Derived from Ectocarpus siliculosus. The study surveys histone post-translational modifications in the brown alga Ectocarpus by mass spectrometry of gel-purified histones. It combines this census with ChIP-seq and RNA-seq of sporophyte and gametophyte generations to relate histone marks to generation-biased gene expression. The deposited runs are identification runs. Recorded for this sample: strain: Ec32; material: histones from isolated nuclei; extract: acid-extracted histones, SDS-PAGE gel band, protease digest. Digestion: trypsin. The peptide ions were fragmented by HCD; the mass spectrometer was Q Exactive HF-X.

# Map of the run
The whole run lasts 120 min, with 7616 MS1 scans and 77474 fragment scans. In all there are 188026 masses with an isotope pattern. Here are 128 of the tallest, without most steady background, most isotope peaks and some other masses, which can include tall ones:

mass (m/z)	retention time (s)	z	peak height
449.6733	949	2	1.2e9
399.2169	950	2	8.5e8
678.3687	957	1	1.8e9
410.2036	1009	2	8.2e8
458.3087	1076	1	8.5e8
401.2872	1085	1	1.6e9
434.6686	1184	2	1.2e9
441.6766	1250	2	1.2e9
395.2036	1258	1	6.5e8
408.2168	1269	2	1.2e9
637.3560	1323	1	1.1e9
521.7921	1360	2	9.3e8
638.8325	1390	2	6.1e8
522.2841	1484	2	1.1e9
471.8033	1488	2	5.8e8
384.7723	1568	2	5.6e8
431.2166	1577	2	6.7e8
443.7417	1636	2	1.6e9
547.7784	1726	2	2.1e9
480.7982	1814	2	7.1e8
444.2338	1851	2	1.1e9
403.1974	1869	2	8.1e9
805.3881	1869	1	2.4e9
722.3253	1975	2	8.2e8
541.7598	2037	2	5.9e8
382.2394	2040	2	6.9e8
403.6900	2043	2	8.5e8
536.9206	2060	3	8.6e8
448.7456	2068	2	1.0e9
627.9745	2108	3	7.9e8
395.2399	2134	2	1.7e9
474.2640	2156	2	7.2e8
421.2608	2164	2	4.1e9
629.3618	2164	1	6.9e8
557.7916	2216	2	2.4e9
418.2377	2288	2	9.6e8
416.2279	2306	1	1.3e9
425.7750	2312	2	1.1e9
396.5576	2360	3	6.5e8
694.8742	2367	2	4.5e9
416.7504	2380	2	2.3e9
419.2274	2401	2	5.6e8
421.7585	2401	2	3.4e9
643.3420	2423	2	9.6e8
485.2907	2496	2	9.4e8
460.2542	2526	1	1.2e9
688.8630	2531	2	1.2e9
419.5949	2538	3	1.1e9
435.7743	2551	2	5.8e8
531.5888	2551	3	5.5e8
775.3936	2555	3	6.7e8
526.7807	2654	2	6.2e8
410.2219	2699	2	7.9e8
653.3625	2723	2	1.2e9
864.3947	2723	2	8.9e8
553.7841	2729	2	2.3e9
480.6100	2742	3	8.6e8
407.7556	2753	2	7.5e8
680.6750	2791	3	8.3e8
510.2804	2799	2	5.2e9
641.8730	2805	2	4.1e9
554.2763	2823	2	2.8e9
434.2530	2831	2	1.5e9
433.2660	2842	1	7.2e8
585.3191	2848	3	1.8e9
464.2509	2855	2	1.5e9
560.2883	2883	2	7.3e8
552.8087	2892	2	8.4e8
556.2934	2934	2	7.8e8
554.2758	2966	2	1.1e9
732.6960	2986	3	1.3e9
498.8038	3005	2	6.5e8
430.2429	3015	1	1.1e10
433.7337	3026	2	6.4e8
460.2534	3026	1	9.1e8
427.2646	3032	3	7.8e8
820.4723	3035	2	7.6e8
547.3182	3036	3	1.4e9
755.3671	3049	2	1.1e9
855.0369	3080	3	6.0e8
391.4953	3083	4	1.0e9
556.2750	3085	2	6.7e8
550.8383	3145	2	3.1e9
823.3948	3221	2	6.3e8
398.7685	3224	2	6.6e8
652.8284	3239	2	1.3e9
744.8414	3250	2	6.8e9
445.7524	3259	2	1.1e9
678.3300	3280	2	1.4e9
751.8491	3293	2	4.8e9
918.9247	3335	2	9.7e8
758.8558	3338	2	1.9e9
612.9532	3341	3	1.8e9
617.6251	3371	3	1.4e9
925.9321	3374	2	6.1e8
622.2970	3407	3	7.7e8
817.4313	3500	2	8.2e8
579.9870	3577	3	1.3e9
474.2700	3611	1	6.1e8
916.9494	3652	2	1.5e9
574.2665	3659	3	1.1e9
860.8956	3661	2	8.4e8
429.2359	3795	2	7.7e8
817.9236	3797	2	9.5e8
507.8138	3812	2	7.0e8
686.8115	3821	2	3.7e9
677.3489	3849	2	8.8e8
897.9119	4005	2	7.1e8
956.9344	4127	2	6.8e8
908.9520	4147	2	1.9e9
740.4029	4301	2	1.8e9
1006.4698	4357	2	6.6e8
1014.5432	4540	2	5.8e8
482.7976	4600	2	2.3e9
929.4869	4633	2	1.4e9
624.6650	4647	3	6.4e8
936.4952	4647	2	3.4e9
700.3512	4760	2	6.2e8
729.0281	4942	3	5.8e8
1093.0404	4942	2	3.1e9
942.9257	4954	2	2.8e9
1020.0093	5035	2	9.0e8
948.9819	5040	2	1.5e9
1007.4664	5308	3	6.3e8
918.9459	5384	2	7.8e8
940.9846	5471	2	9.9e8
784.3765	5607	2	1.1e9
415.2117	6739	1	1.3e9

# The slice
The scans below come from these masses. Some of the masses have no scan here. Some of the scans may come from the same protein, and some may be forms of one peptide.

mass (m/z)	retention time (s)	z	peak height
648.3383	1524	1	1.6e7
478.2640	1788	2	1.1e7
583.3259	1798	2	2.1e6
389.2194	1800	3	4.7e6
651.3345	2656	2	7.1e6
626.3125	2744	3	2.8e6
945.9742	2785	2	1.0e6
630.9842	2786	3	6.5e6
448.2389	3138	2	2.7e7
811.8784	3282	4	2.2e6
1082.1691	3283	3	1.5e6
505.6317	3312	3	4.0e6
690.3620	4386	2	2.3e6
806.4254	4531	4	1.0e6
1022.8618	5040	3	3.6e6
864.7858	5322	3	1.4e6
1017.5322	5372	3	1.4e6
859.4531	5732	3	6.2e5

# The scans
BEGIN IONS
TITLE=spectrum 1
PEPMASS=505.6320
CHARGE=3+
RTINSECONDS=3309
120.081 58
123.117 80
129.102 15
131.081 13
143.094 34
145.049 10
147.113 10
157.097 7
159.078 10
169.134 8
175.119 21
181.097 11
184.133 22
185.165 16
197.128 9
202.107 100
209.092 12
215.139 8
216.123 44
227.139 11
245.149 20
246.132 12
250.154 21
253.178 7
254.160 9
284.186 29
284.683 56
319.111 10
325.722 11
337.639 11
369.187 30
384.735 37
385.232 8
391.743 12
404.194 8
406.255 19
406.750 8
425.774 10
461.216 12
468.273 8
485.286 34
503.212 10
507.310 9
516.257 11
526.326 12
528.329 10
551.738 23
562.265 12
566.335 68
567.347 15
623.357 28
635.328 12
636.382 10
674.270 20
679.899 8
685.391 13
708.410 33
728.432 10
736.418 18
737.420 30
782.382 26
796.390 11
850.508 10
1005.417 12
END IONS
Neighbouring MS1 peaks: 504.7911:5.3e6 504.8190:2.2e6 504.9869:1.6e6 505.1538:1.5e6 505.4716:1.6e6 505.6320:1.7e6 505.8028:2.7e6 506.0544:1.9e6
Interpretation: VGLNPVVTYGALRR
Conf.: very likely
Fragment annotation:
- y1+, 175.119
- y8++, 468.273
- y10++, 566.335
- y11++, 623.357
- y12++, 679.899
- y13++, 708.410
- b2+, 157.097
- a2+, 129.102

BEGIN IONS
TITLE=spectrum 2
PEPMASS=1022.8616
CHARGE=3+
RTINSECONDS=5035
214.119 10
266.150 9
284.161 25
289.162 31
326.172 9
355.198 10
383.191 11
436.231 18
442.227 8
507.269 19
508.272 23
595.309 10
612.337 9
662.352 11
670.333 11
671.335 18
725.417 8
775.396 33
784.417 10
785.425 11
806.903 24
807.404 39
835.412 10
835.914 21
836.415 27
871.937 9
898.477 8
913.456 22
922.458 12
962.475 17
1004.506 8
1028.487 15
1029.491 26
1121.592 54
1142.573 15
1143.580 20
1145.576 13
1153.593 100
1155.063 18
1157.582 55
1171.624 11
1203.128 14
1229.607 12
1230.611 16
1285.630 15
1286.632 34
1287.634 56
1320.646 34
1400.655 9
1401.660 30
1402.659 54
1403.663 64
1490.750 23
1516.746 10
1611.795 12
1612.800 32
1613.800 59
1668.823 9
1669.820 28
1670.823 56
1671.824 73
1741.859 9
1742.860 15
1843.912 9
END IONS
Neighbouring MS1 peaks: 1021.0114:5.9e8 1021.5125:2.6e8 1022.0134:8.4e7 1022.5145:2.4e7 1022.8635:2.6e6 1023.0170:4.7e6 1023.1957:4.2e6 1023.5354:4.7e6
Interpretation: VNFSTLVPPYRPFLSESGLPSM(ox)SLQQR
Conf.: toss-up
Fragment annotation:
- y8+, 962.475
- y20++, 1153.593
- y21++, 1203.128
- b2+, 214.119
- b6+, 662.352
- y8-CH4SO+, 898.477
- y20-CH4SO++, 1121.592
Another precursor seems to contribute: QIAELGIYPAVDPLDSTSR, 2+, precursor 1023.03. Ions: b6+ 612.337, b7+ 725.417, y7+ 775.396, y11+ 1157.582, y12+ 1320.646, y14+ 1490.750

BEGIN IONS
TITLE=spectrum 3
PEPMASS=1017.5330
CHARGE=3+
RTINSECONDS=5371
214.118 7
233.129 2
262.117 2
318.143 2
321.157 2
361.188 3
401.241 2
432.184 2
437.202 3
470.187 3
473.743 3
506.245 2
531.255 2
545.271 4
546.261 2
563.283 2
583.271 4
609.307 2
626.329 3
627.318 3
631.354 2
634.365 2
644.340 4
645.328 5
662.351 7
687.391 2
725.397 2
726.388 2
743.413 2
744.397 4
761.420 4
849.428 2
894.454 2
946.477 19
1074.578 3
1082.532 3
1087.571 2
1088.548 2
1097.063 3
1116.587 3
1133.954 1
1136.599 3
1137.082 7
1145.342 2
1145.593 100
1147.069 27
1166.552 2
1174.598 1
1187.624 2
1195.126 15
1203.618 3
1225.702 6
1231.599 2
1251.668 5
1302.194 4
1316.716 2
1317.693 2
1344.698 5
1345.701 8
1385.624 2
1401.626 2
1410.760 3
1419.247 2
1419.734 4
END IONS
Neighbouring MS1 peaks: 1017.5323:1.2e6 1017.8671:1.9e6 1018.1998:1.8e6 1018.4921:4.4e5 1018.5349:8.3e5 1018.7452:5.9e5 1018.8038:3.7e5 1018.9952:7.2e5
Interpretation: VNFSTLVPPYRPFLSESGLPSMSLQQR
Conf.: very likely
Fragment annotation:
- y5+, 631.354
- y7+, 849.428
- y8+, 946.477
- y8++, 473.743
- y10+, 1116.587
- y11+, 1203.618
- y19++, 1097.063
- y20++, 1145.593
- y21++, 1195.126
- y22++, 1251.668
- y23++, 1302.194
- y24++, 1345.701
- y25++, 1419.247
- b2+, 214.118
- b3+, 361.188
- b6+, 662.351
- b7+, 761.420
- y19-NH3++, 1088.548
- y20-NH3++, 1137.082
- b5-H2O+, 531.255
- b6-H2O+, 644.340
- b6-NH3+, 645.328
- b7-H2O+, 743.413
- b7-NH3+, 744.397
- b21-NH3++, 1136.599
- internal NF, 262.117
- internal STLV, 401.241

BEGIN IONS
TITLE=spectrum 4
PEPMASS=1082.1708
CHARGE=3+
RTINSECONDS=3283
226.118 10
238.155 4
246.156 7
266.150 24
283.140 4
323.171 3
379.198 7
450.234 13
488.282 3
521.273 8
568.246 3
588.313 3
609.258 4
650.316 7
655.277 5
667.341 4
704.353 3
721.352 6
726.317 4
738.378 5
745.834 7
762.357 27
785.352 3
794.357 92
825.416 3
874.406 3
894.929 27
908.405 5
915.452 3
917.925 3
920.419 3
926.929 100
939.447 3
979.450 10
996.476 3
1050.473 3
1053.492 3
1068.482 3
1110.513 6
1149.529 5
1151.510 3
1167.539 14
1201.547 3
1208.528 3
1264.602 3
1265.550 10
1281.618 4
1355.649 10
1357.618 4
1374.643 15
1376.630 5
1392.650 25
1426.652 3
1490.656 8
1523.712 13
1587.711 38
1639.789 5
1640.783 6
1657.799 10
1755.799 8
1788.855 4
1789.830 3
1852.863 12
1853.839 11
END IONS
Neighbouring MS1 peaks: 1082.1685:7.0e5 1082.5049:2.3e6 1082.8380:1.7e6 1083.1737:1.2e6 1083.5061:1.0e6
Interpretation: QPVAAAEASGGGGGGPQPPAPPGAGGGDAGM(ox)SELEAR
Conf.: near certain
Fragment annotation:
- y2+, 246.156
- y4+, 488.282
- y6+, 704.353
- y8+, 908.405
- y9+, 979.450
- y11+, 1151.510
- y12+, 1208.528
- y13+, 1265.550
- y16+, 1490.656
- y16++, 745.834
- y17+, 1587.711
- y17++, 794.357
- y19+, 1755.799
- y20+, 1852.863
- y20++, 926.929
- b2+, 226.118
- b7+, 667.341
- b8+, 738.378
- b9+, 825.416
- b11+, 939.447
- b12+, 996.476
- b13+, 1053.492
- b14+, 1110.513
- b15+, 1167.539
- b16+, 1264.602
- b17+, 1392.650
- b20+, 1657.799
- y9-CH4SO+, 915.452
- y16-CH4SO+, 1426.652
- y17-CH4SO+, 1523.712
- y17-CH4SO++, 762.357
- y17-H2O++, 785.352
- y20-CH4SO+, 1788.855
- y20-CH4SO++, 894.929
- y20-H2O++, 917.925
- y28-H2O++, 1201.547
- b4-NH3+, 379.198
- b5-NH3+, 450.234
- b6-NH3+, 521.273
- b7-NH3+, 650.316
- b8-NH3+, 721.352
- b15-H2O+, 1149.529
- b17-H2O+, 1374.643
- b20-H2O+, 1639.789
- b20-NH3+, 1640.783
- internal PPA, 266.150
- internal GPQ, 283.140
- internal PQP, 323.171
- internal PQPPAP, 588.313

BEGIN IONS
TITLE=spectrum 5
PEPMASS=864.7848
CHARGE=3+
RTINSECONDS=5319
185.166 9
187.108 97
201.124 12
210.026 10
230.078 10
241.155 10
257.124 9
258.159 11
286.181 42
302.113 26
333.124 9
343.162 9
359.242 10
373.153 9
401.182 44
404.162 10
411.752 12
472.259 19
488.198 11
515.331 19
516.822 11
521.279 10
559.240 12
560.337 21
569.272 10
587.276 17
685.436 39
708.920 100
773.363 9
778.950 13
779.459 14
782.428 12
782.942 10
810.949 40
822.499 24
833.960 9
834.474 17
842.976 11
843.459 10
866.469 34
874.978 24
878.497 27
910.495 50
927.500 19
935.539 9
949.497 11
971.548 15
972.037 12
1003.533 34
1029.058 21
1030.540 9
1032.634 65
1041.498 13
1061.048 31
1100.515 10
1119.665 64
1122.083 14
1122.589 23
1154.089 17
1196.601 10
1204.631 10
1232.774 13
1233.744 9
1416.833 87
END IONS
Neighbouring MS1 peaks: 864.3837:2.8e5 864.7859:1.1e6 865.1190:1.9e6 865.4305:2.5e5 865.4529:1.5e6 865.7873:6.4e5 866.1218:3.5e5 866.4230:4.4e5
Interpretation: SVVWDWAQGM(ox)PSISPLHGLGVALR
Conf.: near certain
Fragment annotation:
- y3+, 359.242
- y5+, 515.331
- y7+, 685.436
- y8+, 822.499
- y8++, 411.752
- y10+, 1032.634
- y10++, 516.822
- y11+, 1119.665
- y11++, 560.337
- y14+, 1416.833
- y14++, 708.920
- y16++, 810.949
- y17++, 874.978
- y18++, 910.495
- y19++, 1003.533
- y20++, 1061.048
- y21++, 1154.089
- b2+, 187.108
- b4+, 472.259
- b6+, 773.363
- y16-CH4SO++, 778.950
- y17-CH4SO++, 842.976
- y17-NH3++, 866.469
- y18-CH4SO++, 878.497
- y20-CH4SO++, 1029.058
- b5-H2O+, 569.272
- prec-CH4SO+++, 843.459
- internal SI, 201.124
- internal AQG, 257.124
- internal WD, 302.113
- internal QGM(ox), 333.124
- internal DWA, 373.153
- internal VWD, 401.182
- internal AQGM(ox), 404.162

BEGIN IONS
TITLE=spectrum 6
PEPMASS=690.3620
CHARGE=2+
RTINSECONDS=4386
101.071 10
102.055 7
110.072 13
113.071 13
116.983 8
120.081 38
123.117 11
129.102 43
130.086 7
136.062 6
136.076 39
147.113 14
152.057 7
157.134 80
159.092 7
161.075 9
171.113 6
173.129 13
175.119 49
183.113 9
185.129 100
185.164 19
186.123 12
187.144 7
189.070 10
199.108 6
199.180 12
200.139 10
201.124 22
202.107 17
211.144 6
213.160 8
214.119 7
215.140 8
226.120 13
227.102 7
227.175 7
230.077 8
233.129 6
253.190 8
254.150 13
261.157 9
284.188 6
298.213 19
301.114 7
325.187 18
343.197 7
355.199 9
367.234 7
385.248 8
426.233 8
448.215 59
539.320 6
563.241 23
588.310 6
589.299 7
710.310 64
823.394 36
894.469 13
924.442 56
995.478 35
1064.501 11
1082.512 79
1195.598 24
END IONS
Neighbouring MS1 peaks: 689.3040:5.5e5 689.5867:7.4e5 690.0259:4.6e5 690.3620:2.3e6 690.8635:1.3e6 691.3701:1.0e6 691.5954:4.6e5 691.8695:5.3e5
Interpretation: ALLSATLFDGTDR
Conf.: near certain
Fragment annotation:
- y1+, 175.119
- y4+, 448.215
- y5+, 563.241
- y6+, 710.310
- y7+, 823.394
- y8+, 924.442
- y9+, 995.478
- y10+, 1082.512
- y11+, 1195.598
- b2+, 185.129
- b3+, 298.213
- b4+, 385.248
- y10-H2O+, 1064.501
- y11-H2O++, 589.299
- b4-H2O+, 367.234
- b6-H2O+, 539.320
- a2+, 157.134
- internal LS-CO, 173.129
- internal LS-H2O, 183.113
- internal TL-CO, 187.144
- internal LL-CO, 199.180
- internal LS, 201.124
- internal TL, 215.140
- internal LL, 227.175
- immonium F, 120.081

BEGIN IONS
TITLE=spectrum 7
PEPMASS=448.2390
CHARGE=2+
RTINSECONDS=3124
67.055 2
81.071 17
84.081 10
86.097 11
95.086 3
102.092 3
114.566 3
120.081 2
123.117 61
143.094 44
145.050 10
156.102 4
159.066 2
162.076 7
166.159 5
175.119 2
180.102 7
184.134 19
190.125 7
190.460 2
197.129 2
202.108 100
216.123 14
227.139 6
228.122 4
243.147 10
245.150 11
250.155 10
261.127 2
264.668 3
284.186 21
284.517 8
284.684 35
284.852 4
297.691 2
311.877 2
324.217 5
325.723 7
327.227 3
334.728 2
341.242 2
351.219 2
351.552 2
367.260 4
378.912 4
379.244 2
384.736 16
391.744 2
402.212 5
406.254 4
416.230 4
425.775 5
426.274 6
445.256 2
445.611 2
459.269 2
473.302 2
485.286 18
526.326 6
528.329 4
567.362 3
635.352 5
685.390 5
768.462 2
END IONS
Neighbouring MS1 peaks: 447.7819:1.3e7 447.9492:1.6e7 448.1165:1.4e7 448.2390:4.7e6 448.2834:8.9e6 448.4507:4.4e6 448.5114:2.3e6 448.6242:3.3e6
Interpretation: IM(ox)LEFAR
Conf.: likely
Fragment annotation:
- y1+, 175.119
- y5+, 635.352
- b2+, 261.127
- b2-CH4SO+, 197.129
- immonium L/I, 86.097
- immonium F, 120.081

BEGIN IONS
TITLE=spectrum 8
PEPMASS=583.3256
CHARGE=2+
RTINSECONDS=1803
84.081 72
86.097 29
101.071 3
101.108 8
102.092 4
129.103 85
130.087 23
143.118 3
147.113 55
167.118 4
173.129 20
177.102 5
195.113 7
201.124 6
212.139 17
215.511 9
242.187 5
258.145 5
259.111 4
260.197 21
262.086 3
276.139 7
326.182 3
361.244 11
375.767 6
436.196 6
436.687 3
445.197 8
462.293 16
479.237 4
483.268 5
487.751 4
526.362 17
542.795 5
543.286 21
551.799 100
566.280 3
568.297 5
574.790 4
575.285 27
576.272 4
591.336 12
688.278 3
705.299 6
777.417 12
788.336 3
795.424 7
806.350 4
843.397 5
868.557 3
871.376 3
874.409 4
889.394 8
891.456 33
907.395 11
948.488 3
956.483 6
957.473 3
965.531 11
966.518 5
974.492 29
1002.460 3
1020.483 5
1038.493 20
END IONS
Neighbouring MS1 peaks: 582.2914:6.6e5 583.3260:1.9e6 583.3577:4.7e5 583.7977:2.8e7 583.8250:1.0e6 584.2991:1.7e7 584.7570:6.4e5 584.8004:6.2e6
Interpretation: TVGININHAAR
Conf.: very likely
Fragment annotation:
- y5+, 568.297
- y7+, 795.424
- y9+, 965.531
- y9++, 483.268
- b2+, 201.124
- b3+, 258.145
- y5-NH3++, 276.139
- a2+, 173.129
- immonium L/I, 86.097
Another precursor seems to contribute: KM(ox)NWETTLK, 2+, precursor 583.80. Ions: y1+ 147.113, y2+ 260.197, y3+ 361.244, y4+ 462.293, y5+ 591.336, y6+ 777.417, b6+ 806.350, y7+ 891.456, b7+ 907.395, b8+ 1020.483, y8+ 1038.493

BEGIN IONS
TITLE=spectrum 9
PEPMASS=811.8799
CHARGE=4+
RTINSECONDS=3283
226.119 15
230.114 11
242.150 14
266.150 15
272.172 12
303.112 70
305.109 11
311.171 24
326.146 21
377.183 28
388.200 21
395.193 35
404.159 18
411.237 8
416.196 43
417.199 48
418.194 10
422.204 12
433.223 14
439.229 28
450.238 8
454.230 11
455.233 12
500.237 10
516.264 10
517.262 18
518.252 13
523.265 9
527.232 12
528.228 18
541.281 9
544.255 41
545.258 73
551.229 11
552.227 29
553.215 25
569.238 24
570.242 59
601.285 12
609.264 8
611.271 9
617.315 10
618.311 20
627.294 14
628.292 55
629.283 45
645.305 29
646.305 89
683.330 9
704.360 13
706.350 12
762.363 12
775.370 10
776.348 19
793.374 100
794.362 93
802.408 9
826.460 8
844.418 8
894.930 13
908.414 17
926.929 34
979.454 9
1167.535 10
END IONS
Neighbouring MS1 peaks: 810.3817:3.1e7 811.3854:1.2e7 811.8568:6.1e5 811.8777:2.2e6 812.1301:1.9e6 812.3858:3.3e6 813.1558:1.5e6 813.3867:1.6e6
The same neutral mass as scan 4, in a different charge state and at about the same time. Shared peaks include that scan's b2+, b15+, y6+, y8+, y9+, y17++ and y20++.
Interpretation: QPVAAAEASGGGGGGPQPPAPPGAGGGDAGM(ox)SELEAR
Conf.: toss-up
Fragment annotation:
- y5+, 617.315
- y6+, 704.360
- y8+, 908.414
- y9+, 979.454
- y17++, 794.362
- y20++, 926.929
- b2+, 226.119
- b15+, 1167.535
- y7-H2O++, 417.199
- y8-CH4SO+, 844.418
- y17-CH4SO++, 762.363
- y20-CH4SO++, 894.930
- b5-NH3+, 450.238

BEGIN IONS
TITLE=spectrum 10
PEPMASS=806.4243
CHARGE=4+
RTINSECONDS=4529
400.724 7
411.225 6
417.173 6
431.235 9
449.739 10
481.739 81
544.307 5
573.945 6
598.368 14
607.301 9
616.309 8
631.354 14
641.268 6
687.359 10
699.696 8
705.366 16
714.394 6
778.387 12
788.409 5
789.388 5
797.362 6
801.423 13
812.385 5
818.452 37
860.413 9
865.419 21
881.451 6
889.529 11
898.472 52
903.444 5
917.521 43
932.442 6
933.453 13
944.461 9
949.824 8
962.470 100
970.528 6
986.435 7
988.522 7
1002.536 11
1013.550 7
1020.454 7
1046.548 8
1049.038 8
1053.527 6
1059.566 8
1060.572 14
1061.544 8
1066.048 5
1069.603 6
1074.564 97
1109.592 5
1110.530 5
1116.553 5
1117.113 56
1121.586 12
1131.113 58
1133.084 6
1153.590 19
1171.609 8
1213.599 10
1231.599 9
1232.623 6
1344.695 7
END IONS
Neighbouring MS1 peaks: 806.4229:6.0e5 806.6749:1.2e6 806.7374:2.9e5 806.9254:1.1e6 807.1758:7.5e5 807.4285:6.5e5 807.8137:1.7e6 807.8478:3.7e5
Interpretation: RVNFSTLVPPYRPFLSESGLPSM(ox)SLQQR
Conf.: very likely
Fragment annotation:
- y3+, 431.235
- y5+, 631.354
- y6+, 778.387
- y7+, 865.419
- y8+, 962.470
- y8++, 481.739
- y20++, 1153.590
- b6+, 705.366
- b7+, 818.452
- b8+, 917.521
- b17++, 1002.536
- b19++, 1074.564
- b20++, 1131.113
- y6-CH4SO+, 714.394
- y8-CH4SO+, 898.472
- y8-H2O+, 944.461
- y8-CH4SO++, 449.739
- y20-CH4SO++, 1121.586
- y24-H2O++, 1344.695
- b6-H2O+, 687.359
- b7-NH3+, 801.423
- b7-H2O++, 400.724
- b19-NH3++, 1066.048
- a8+, 889.529

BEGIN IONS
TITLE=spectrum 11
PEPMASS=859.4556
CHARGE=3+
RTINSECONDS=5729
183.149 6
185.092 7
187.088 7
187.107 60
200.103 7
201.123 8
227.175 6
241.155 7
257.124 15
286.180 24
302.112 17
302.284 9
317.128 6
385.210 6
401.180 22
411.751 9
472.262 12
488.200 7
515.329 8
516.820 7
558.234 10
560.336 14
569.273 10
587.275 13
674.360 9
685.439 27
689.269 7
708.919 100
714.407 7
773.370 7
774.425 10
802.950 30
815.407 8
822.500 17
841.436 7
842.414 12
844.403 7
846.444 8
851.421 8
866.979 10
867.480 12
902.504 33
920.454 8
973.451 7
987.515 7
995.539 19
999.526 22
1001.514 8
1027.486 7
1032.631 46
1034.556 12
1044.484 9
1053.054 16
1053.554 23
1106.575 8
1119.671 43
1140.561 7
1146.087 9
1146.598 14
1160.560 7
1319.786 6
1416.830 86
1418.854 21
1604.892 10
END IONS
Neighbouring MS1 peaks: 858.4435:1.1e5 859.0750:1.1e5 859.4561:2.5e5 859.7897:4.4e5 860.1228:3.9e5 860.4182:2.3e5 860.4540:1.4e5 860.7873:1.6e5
Relative to scan 5, this peptide measures about 15.99 Da lighter. Shared peaks include that scan's y8+, y8++, y10+, y10++, y11+, y11++, y14+ and y14++. Shifted by that mass, divided by the ion's charge: that scan's y16++ to 802.950, y17++ to 866.979, y18++ to 902.504, y19++ to 995.539, y20++ to 1053.054.
Interpretation: SVVWDWAQGMPSISPLHGLGVALR
Conf.: near certain
Fragment annotation:
- y5+, 515.329
- y7+, 685.439
- y8+, 822.500
- y8++, 411.751
- y10+, 1032.631
- y10++, 516.820
- y11+, 1119.671
- y11++, 560.336
- y13+, 1319.786
- y14+, 1416.830
- y14++, 708.919
- y15++, 774.425
- y16+, 1604.892
- y16++, 802.950
- y17++, 866.979
- y18++, 902.504
- y19++, 995.539
- y20++, 1053.054
- y21++, 1146.087
- b2+, 187.107
- b3+, 286.180
- b4+, 472.262
- b5+, 587.275
- b6+, 773.370
- b7+, 844.403
- b5-H2O+, 569.273
- internal PS, 185.092
- internal AQ, 200.103
- internal SI, 201.123
- internal AQG, 257.124
- internal WD, 302.112
- internal QGM, 317.128
- internal PSIS, 385.210
- internal VWD, 401.180
- y17++ isotope, 867.480
- y20++ isotope, 1053.554
- y21++ isotope, 1146.598

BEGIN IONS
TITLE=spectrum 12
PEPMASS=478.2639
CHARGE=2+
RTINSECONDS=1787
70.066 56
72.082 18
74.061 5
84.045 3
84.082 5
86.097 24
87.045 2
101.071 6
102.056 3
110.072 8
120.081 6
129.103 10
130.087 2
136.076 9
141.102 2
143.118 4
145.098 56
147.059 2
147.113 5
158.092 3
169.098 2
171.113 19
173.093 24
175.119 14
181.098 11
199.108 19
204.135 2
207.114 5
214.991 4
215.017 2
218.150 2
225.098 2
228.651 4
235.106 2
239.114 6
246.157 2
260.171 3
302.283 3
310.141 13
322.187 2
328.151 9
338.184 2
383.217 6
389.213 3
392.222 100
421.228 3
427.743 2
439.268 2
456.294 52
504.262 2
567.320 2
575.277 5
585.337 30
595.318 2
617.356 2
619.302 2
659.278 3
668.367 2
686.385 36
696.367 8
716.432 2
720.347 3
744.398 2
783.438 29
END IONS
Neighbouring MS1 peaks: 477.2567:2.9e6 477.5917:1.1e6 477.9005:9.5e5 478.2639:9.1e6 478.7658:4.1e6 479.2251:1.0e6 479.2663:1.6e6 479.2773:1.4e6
Interpretation: TAPTEPLAR
Conf.: near certain
Fragment annotation:
- y1+, 175.119
- y2+, 246.157
- y4+, 456.294
- y4++, 228.651
- y5+, 585.337
- y6+, 686.385
- y7+, 783.438
- y7++, 392.222
- y8++, 427.743
- b2+, 173.093
- y1-NH3+, 158.092
- y4-NH3+, 439.268
- y5-H2O+, 567.320
- y7-H2O++, 383.217
- a1+, 74.061
- a2+, 145.098
- internal AP-CO, 141.102
- internal AP, 169.098
- internal PT-CO, 171.113
- internal PT-H2O, 181.098
- internal PT, 199.108
- internal PTE-H2O, 310.141
- internal PTE, 328.151
- immonium P, 70.066
- immonium E-H2O, 84.045
- immonium L/I, 86.097
- immonium E, 102.056

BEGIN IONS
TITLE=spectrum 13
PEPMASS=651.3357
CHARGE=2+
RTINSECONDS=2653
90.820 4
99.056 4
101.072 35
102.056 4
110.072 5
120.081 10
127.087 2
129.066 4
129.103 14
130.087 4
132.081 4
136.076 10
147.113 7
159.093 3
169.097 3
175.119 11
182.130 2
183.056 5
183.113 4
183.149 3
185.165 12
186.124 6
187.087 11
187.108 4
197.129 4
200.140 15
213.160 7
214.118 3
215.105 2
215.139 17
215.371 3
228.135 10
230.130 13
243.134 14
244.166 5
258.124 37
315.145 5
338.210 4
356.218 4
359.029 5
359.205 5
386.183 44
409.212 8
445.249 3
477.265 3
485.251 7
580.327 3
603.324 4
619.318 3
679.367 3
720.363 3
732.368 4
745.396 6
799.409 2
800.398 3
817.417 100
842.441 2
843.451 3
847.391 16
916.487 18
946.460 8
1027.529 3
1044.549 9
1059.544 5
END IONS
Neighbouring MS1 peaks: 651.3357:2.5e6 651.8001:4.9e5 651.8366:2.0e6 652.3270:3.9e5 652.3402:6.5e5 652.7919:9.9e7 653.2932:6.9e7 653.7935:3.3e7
Interpretation: AWQVPTTNTGAR
Conf.: very likely
Fragment annotation:
- y1+, 175.119
- y6+, 619.318
- y7+, 720.363
- y8+, 817.417
- y8++, 409.212
- y9+, 916.487
- y10+, 1044.549
- b2+, 258.124
- b3+, 386.183
- b4+, 485.251
- y8-H2O+, 799.409
- y8-NH3+, 800.398
- a2+, 230.130
- internal GA, 129.066
- internal VP, 197.129
- internal QV-CO, 200.140
- internal QV, 228.135
- internal WQ, 315.145
- immonium Q, 101.072
- immonium W, 159.093

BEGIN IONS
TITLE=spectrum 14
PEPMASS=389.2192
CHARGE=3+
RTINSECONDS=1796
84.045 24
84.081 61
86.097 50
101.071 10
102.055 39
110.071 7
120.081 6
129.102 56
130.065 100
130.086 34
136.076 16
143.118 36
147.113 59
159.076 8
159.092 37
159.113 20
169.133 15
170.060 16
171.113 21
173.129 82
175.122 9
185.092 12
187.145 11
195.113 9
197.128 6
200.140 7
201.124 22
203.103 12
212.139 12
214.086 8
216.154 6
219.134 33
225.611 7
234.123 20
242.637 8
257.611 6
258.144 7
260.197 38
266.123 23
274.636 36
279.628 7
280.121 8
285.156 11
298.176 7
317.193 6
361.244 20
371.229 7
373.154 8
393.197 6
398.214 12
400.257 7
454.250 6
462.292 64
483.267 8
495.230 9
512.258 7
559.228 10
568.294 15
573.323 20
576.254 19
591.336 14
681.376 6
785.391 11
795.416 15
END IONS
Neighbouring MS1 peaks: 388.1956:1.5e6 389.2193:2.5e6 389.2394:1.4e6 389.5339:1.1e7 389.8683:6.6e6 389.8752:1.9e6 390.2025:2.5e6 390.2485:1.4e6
The same neutral mass as scan 8, at another charge and at about the same time. Recurring here: scan 8's b2+, b3+, y5+, y7+ and y9++.
Interpretation: TVGININHAAR
Conf.: near certain
Fragment annotation:
- y3+, 317.193
- y4+, 454.250
- y5+, 568.294
- y6+, 681.376
- y7+, 795.416
- y7++, 398.214
- y9++, 483.267
- b2+, 201.124
- b3+, 258.144
- b4+, 371.229
- a2+, 173.129
- immonium L/I, 86.097
- immonium H, 110.071

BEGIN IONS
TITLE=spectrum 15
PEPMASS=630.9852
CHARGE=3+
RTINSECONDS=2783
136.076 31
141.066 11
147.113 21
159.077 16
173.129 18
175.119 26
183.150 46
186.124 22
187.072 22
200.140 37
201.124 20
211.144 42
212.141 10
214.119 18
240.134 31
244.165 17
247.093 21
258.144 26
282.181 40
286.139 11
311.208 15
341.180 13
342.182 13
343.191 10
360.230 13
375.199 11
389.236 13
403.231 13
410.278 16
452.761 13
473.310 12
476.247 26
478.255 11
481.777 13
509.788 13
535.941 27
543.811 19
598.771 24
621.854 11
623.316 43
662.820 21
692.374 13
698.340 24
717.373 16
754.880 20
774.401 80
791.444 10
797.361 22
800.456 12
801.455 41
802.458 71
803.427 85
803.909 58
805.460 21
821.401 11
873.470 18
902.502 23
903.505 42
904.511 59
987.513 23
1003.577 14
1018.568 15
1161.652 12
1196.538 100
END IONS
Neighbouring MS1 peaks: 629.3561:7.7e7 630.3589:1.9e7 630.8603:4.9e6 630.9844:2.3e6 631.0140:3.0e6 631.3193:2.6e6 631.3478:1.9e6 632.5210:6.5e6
Interpretation: ADVPLAKPSNTC(pam)FTAER
Conf.: very likely
Fragment annotation:
- y1+, 175.119
- y3+, 375.199
- y4+, 476.247
- y5+, 623.316
- y6+, 797.361
- y10+, 1196.538
- y10++, 598.771
- y11++, 662.820
- y12++, 698.340
- y13++, 754.880
- y14+++, 535.941
- b2+, 187.072
- b3+, 286.139
- a2+, 159.077
- a3+, 258.144
- internal PLA, 282.181
- internal PLAK, 410.278

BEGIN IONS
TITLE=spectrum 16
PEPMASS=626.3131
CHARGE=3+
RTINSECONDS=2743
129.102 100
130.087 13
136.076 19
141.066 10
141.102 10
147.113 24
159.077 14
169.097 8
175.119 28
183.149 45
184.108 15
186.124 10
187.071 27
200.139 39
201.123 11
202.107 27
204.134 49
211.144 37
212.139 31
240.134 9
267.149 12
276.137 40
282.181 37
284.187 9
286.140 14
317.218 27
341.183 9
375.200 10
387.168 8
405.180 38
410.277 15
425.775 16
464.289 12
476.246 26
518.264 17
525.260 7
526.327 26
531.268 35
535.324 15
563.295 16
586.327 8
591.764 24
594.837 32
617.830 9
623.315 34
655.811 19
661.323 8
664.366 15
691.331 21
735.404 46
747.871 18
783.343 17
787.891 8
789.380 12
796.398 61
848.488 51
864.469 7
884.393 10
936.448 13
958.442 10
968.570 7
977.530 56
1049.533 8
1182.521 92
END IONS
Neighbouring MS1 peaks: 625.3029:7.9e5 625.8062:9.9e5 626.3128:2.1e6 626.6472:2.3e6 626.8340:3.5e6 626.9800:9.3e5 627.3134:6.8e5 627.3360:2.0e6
Against scan 15, the neutral mass is about 14.02 Da lighter. Recurring here: that scan's b2+, b3+, y1+, y3+, y4+ and y5+. Moved by the same mass, divided by the ion's charge: scan 15's y6+ to 783.343, y10+ to 1182.521, y10++ to 591.764, y11++ to 655.811, y12++ to 691.331.
Interpretation: ADVPLAKPSNTC(cam)FTAER
Conf.: near certain
Fragment annotation:
- y1+, 175.119
- y3+, 375.200
- y4+, 476.246
- y5+, 623.315
- y6+, 783.343
- y7+, 884.393
- y10+, 1182.521
- y10++, 591.764
- y11++, 655.811
- y12++, 691.331
- y13++, 747.871
- y14++, 796.398
- y14+++, 531.268
- b2+, 187.071
- b3+, 286.140
- y14-NH3++, 787.891
- a2+, 159.077
- internal PLA, 282.181
- internal PLAK, 410.277
Another precursor seems to contribute: M(ox)KEIAEAFLGK, 2+, precursor 626.83. Ions: y1+ 147.113, y2+ 204.134, b2+ 276.137, y3+ 317.218, b3+ 405.180, y4+ 464.289, b4+ 518.264, y5+ 535.324, y6+ 664.366, y7+ 735.404, b7+ 789.380, y8+ 848.488, b8+ 936.448, y9+ 977.530, b9+ 1049.533

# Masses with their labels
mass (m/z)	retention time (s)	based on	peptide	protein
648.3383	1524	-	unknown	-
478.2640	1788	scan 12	TAPTEPLAR	Uncharacterized protein (D8LEC3)
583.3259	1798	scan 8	TVGININHAAR	Uncharacterized protein (D8LEC3)
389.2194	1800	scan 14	TVGININHAAR	Uncharacterized protein (D8LEC3)
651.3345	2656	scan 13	AWQVPTTNTGAR	Uncharacterized protein (D8LEC3)
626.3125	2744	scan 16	ADVPLAKPSNTC(cam)FTAER	Uncharacterized protein (D8LEC3)
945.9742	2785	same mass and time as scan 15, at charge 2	ADVPLAKPSNTC(pam)FTAER	Uncharacterized protein (D8LEC3)
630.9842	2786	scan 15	ADVPLAKPSNTC(pam)FTAER	Uncharacterized protein (D8LEC3)
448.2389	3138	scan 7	IM(ox)LEFAR (uncertain)	Uncharacterized protein (D8LRU0), if the peptide is right
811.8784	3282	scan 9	QPVAAAEASGGGGGGPQPPAPPGAGGGDAGM(ox)SELEAR (uncertain)	Uncharacterized protein (D8LRU0), if the peptide is right
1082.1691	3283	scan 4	QPVAAAEASGGGGGGPQPPAPPGAGGGDAGM(ox)SELEAR	Uncharacterized protein (D8LRU0)
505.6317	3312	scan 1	VGLNPVVTYGALRR	Uncharacterized protein (D8LEC3)
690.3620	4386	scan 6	ALLSATLFDGTDR	Uncharacterized protein (D8LEC3)
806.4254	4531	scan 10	RVNFSTLVPPYRPFLSESGLPSM(ox)SLQQR	Uncharacterized protein (D8LEC3)
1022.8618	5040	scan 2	VNFSTLVPPYRPFLSESGLPSM(ox)SLQQR (uncertain)	Uncharacterized protein (D8LEC3), if the peptide is right
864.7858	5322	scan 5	SVVWDWAQGM(ox)PSISPLHGLGVALR	Uncharacterized protein (D8LEC3)
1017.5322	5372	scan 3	VNFSTLVPPYRPFLSESGLPSMSLQQR	Uncharacterized protein (D8LEC3)
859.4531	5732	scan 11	SVVWDWAQGMPSISPLHGLGVALR	Uncharacterized protein (D8LEC3)

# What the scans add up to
- Scans 1, 3, 5, 6, 8, 10, 11, 12, 13, 14, 15 and 16: 9 peptides of Uncharacterized protein (Esi_0013_0141, D8LEC3). These scans cover residues 85-93, 119-129, 146-159, 161-212, 219-231 and 239-267 of its 267 residues. Scan 2 may belong here too.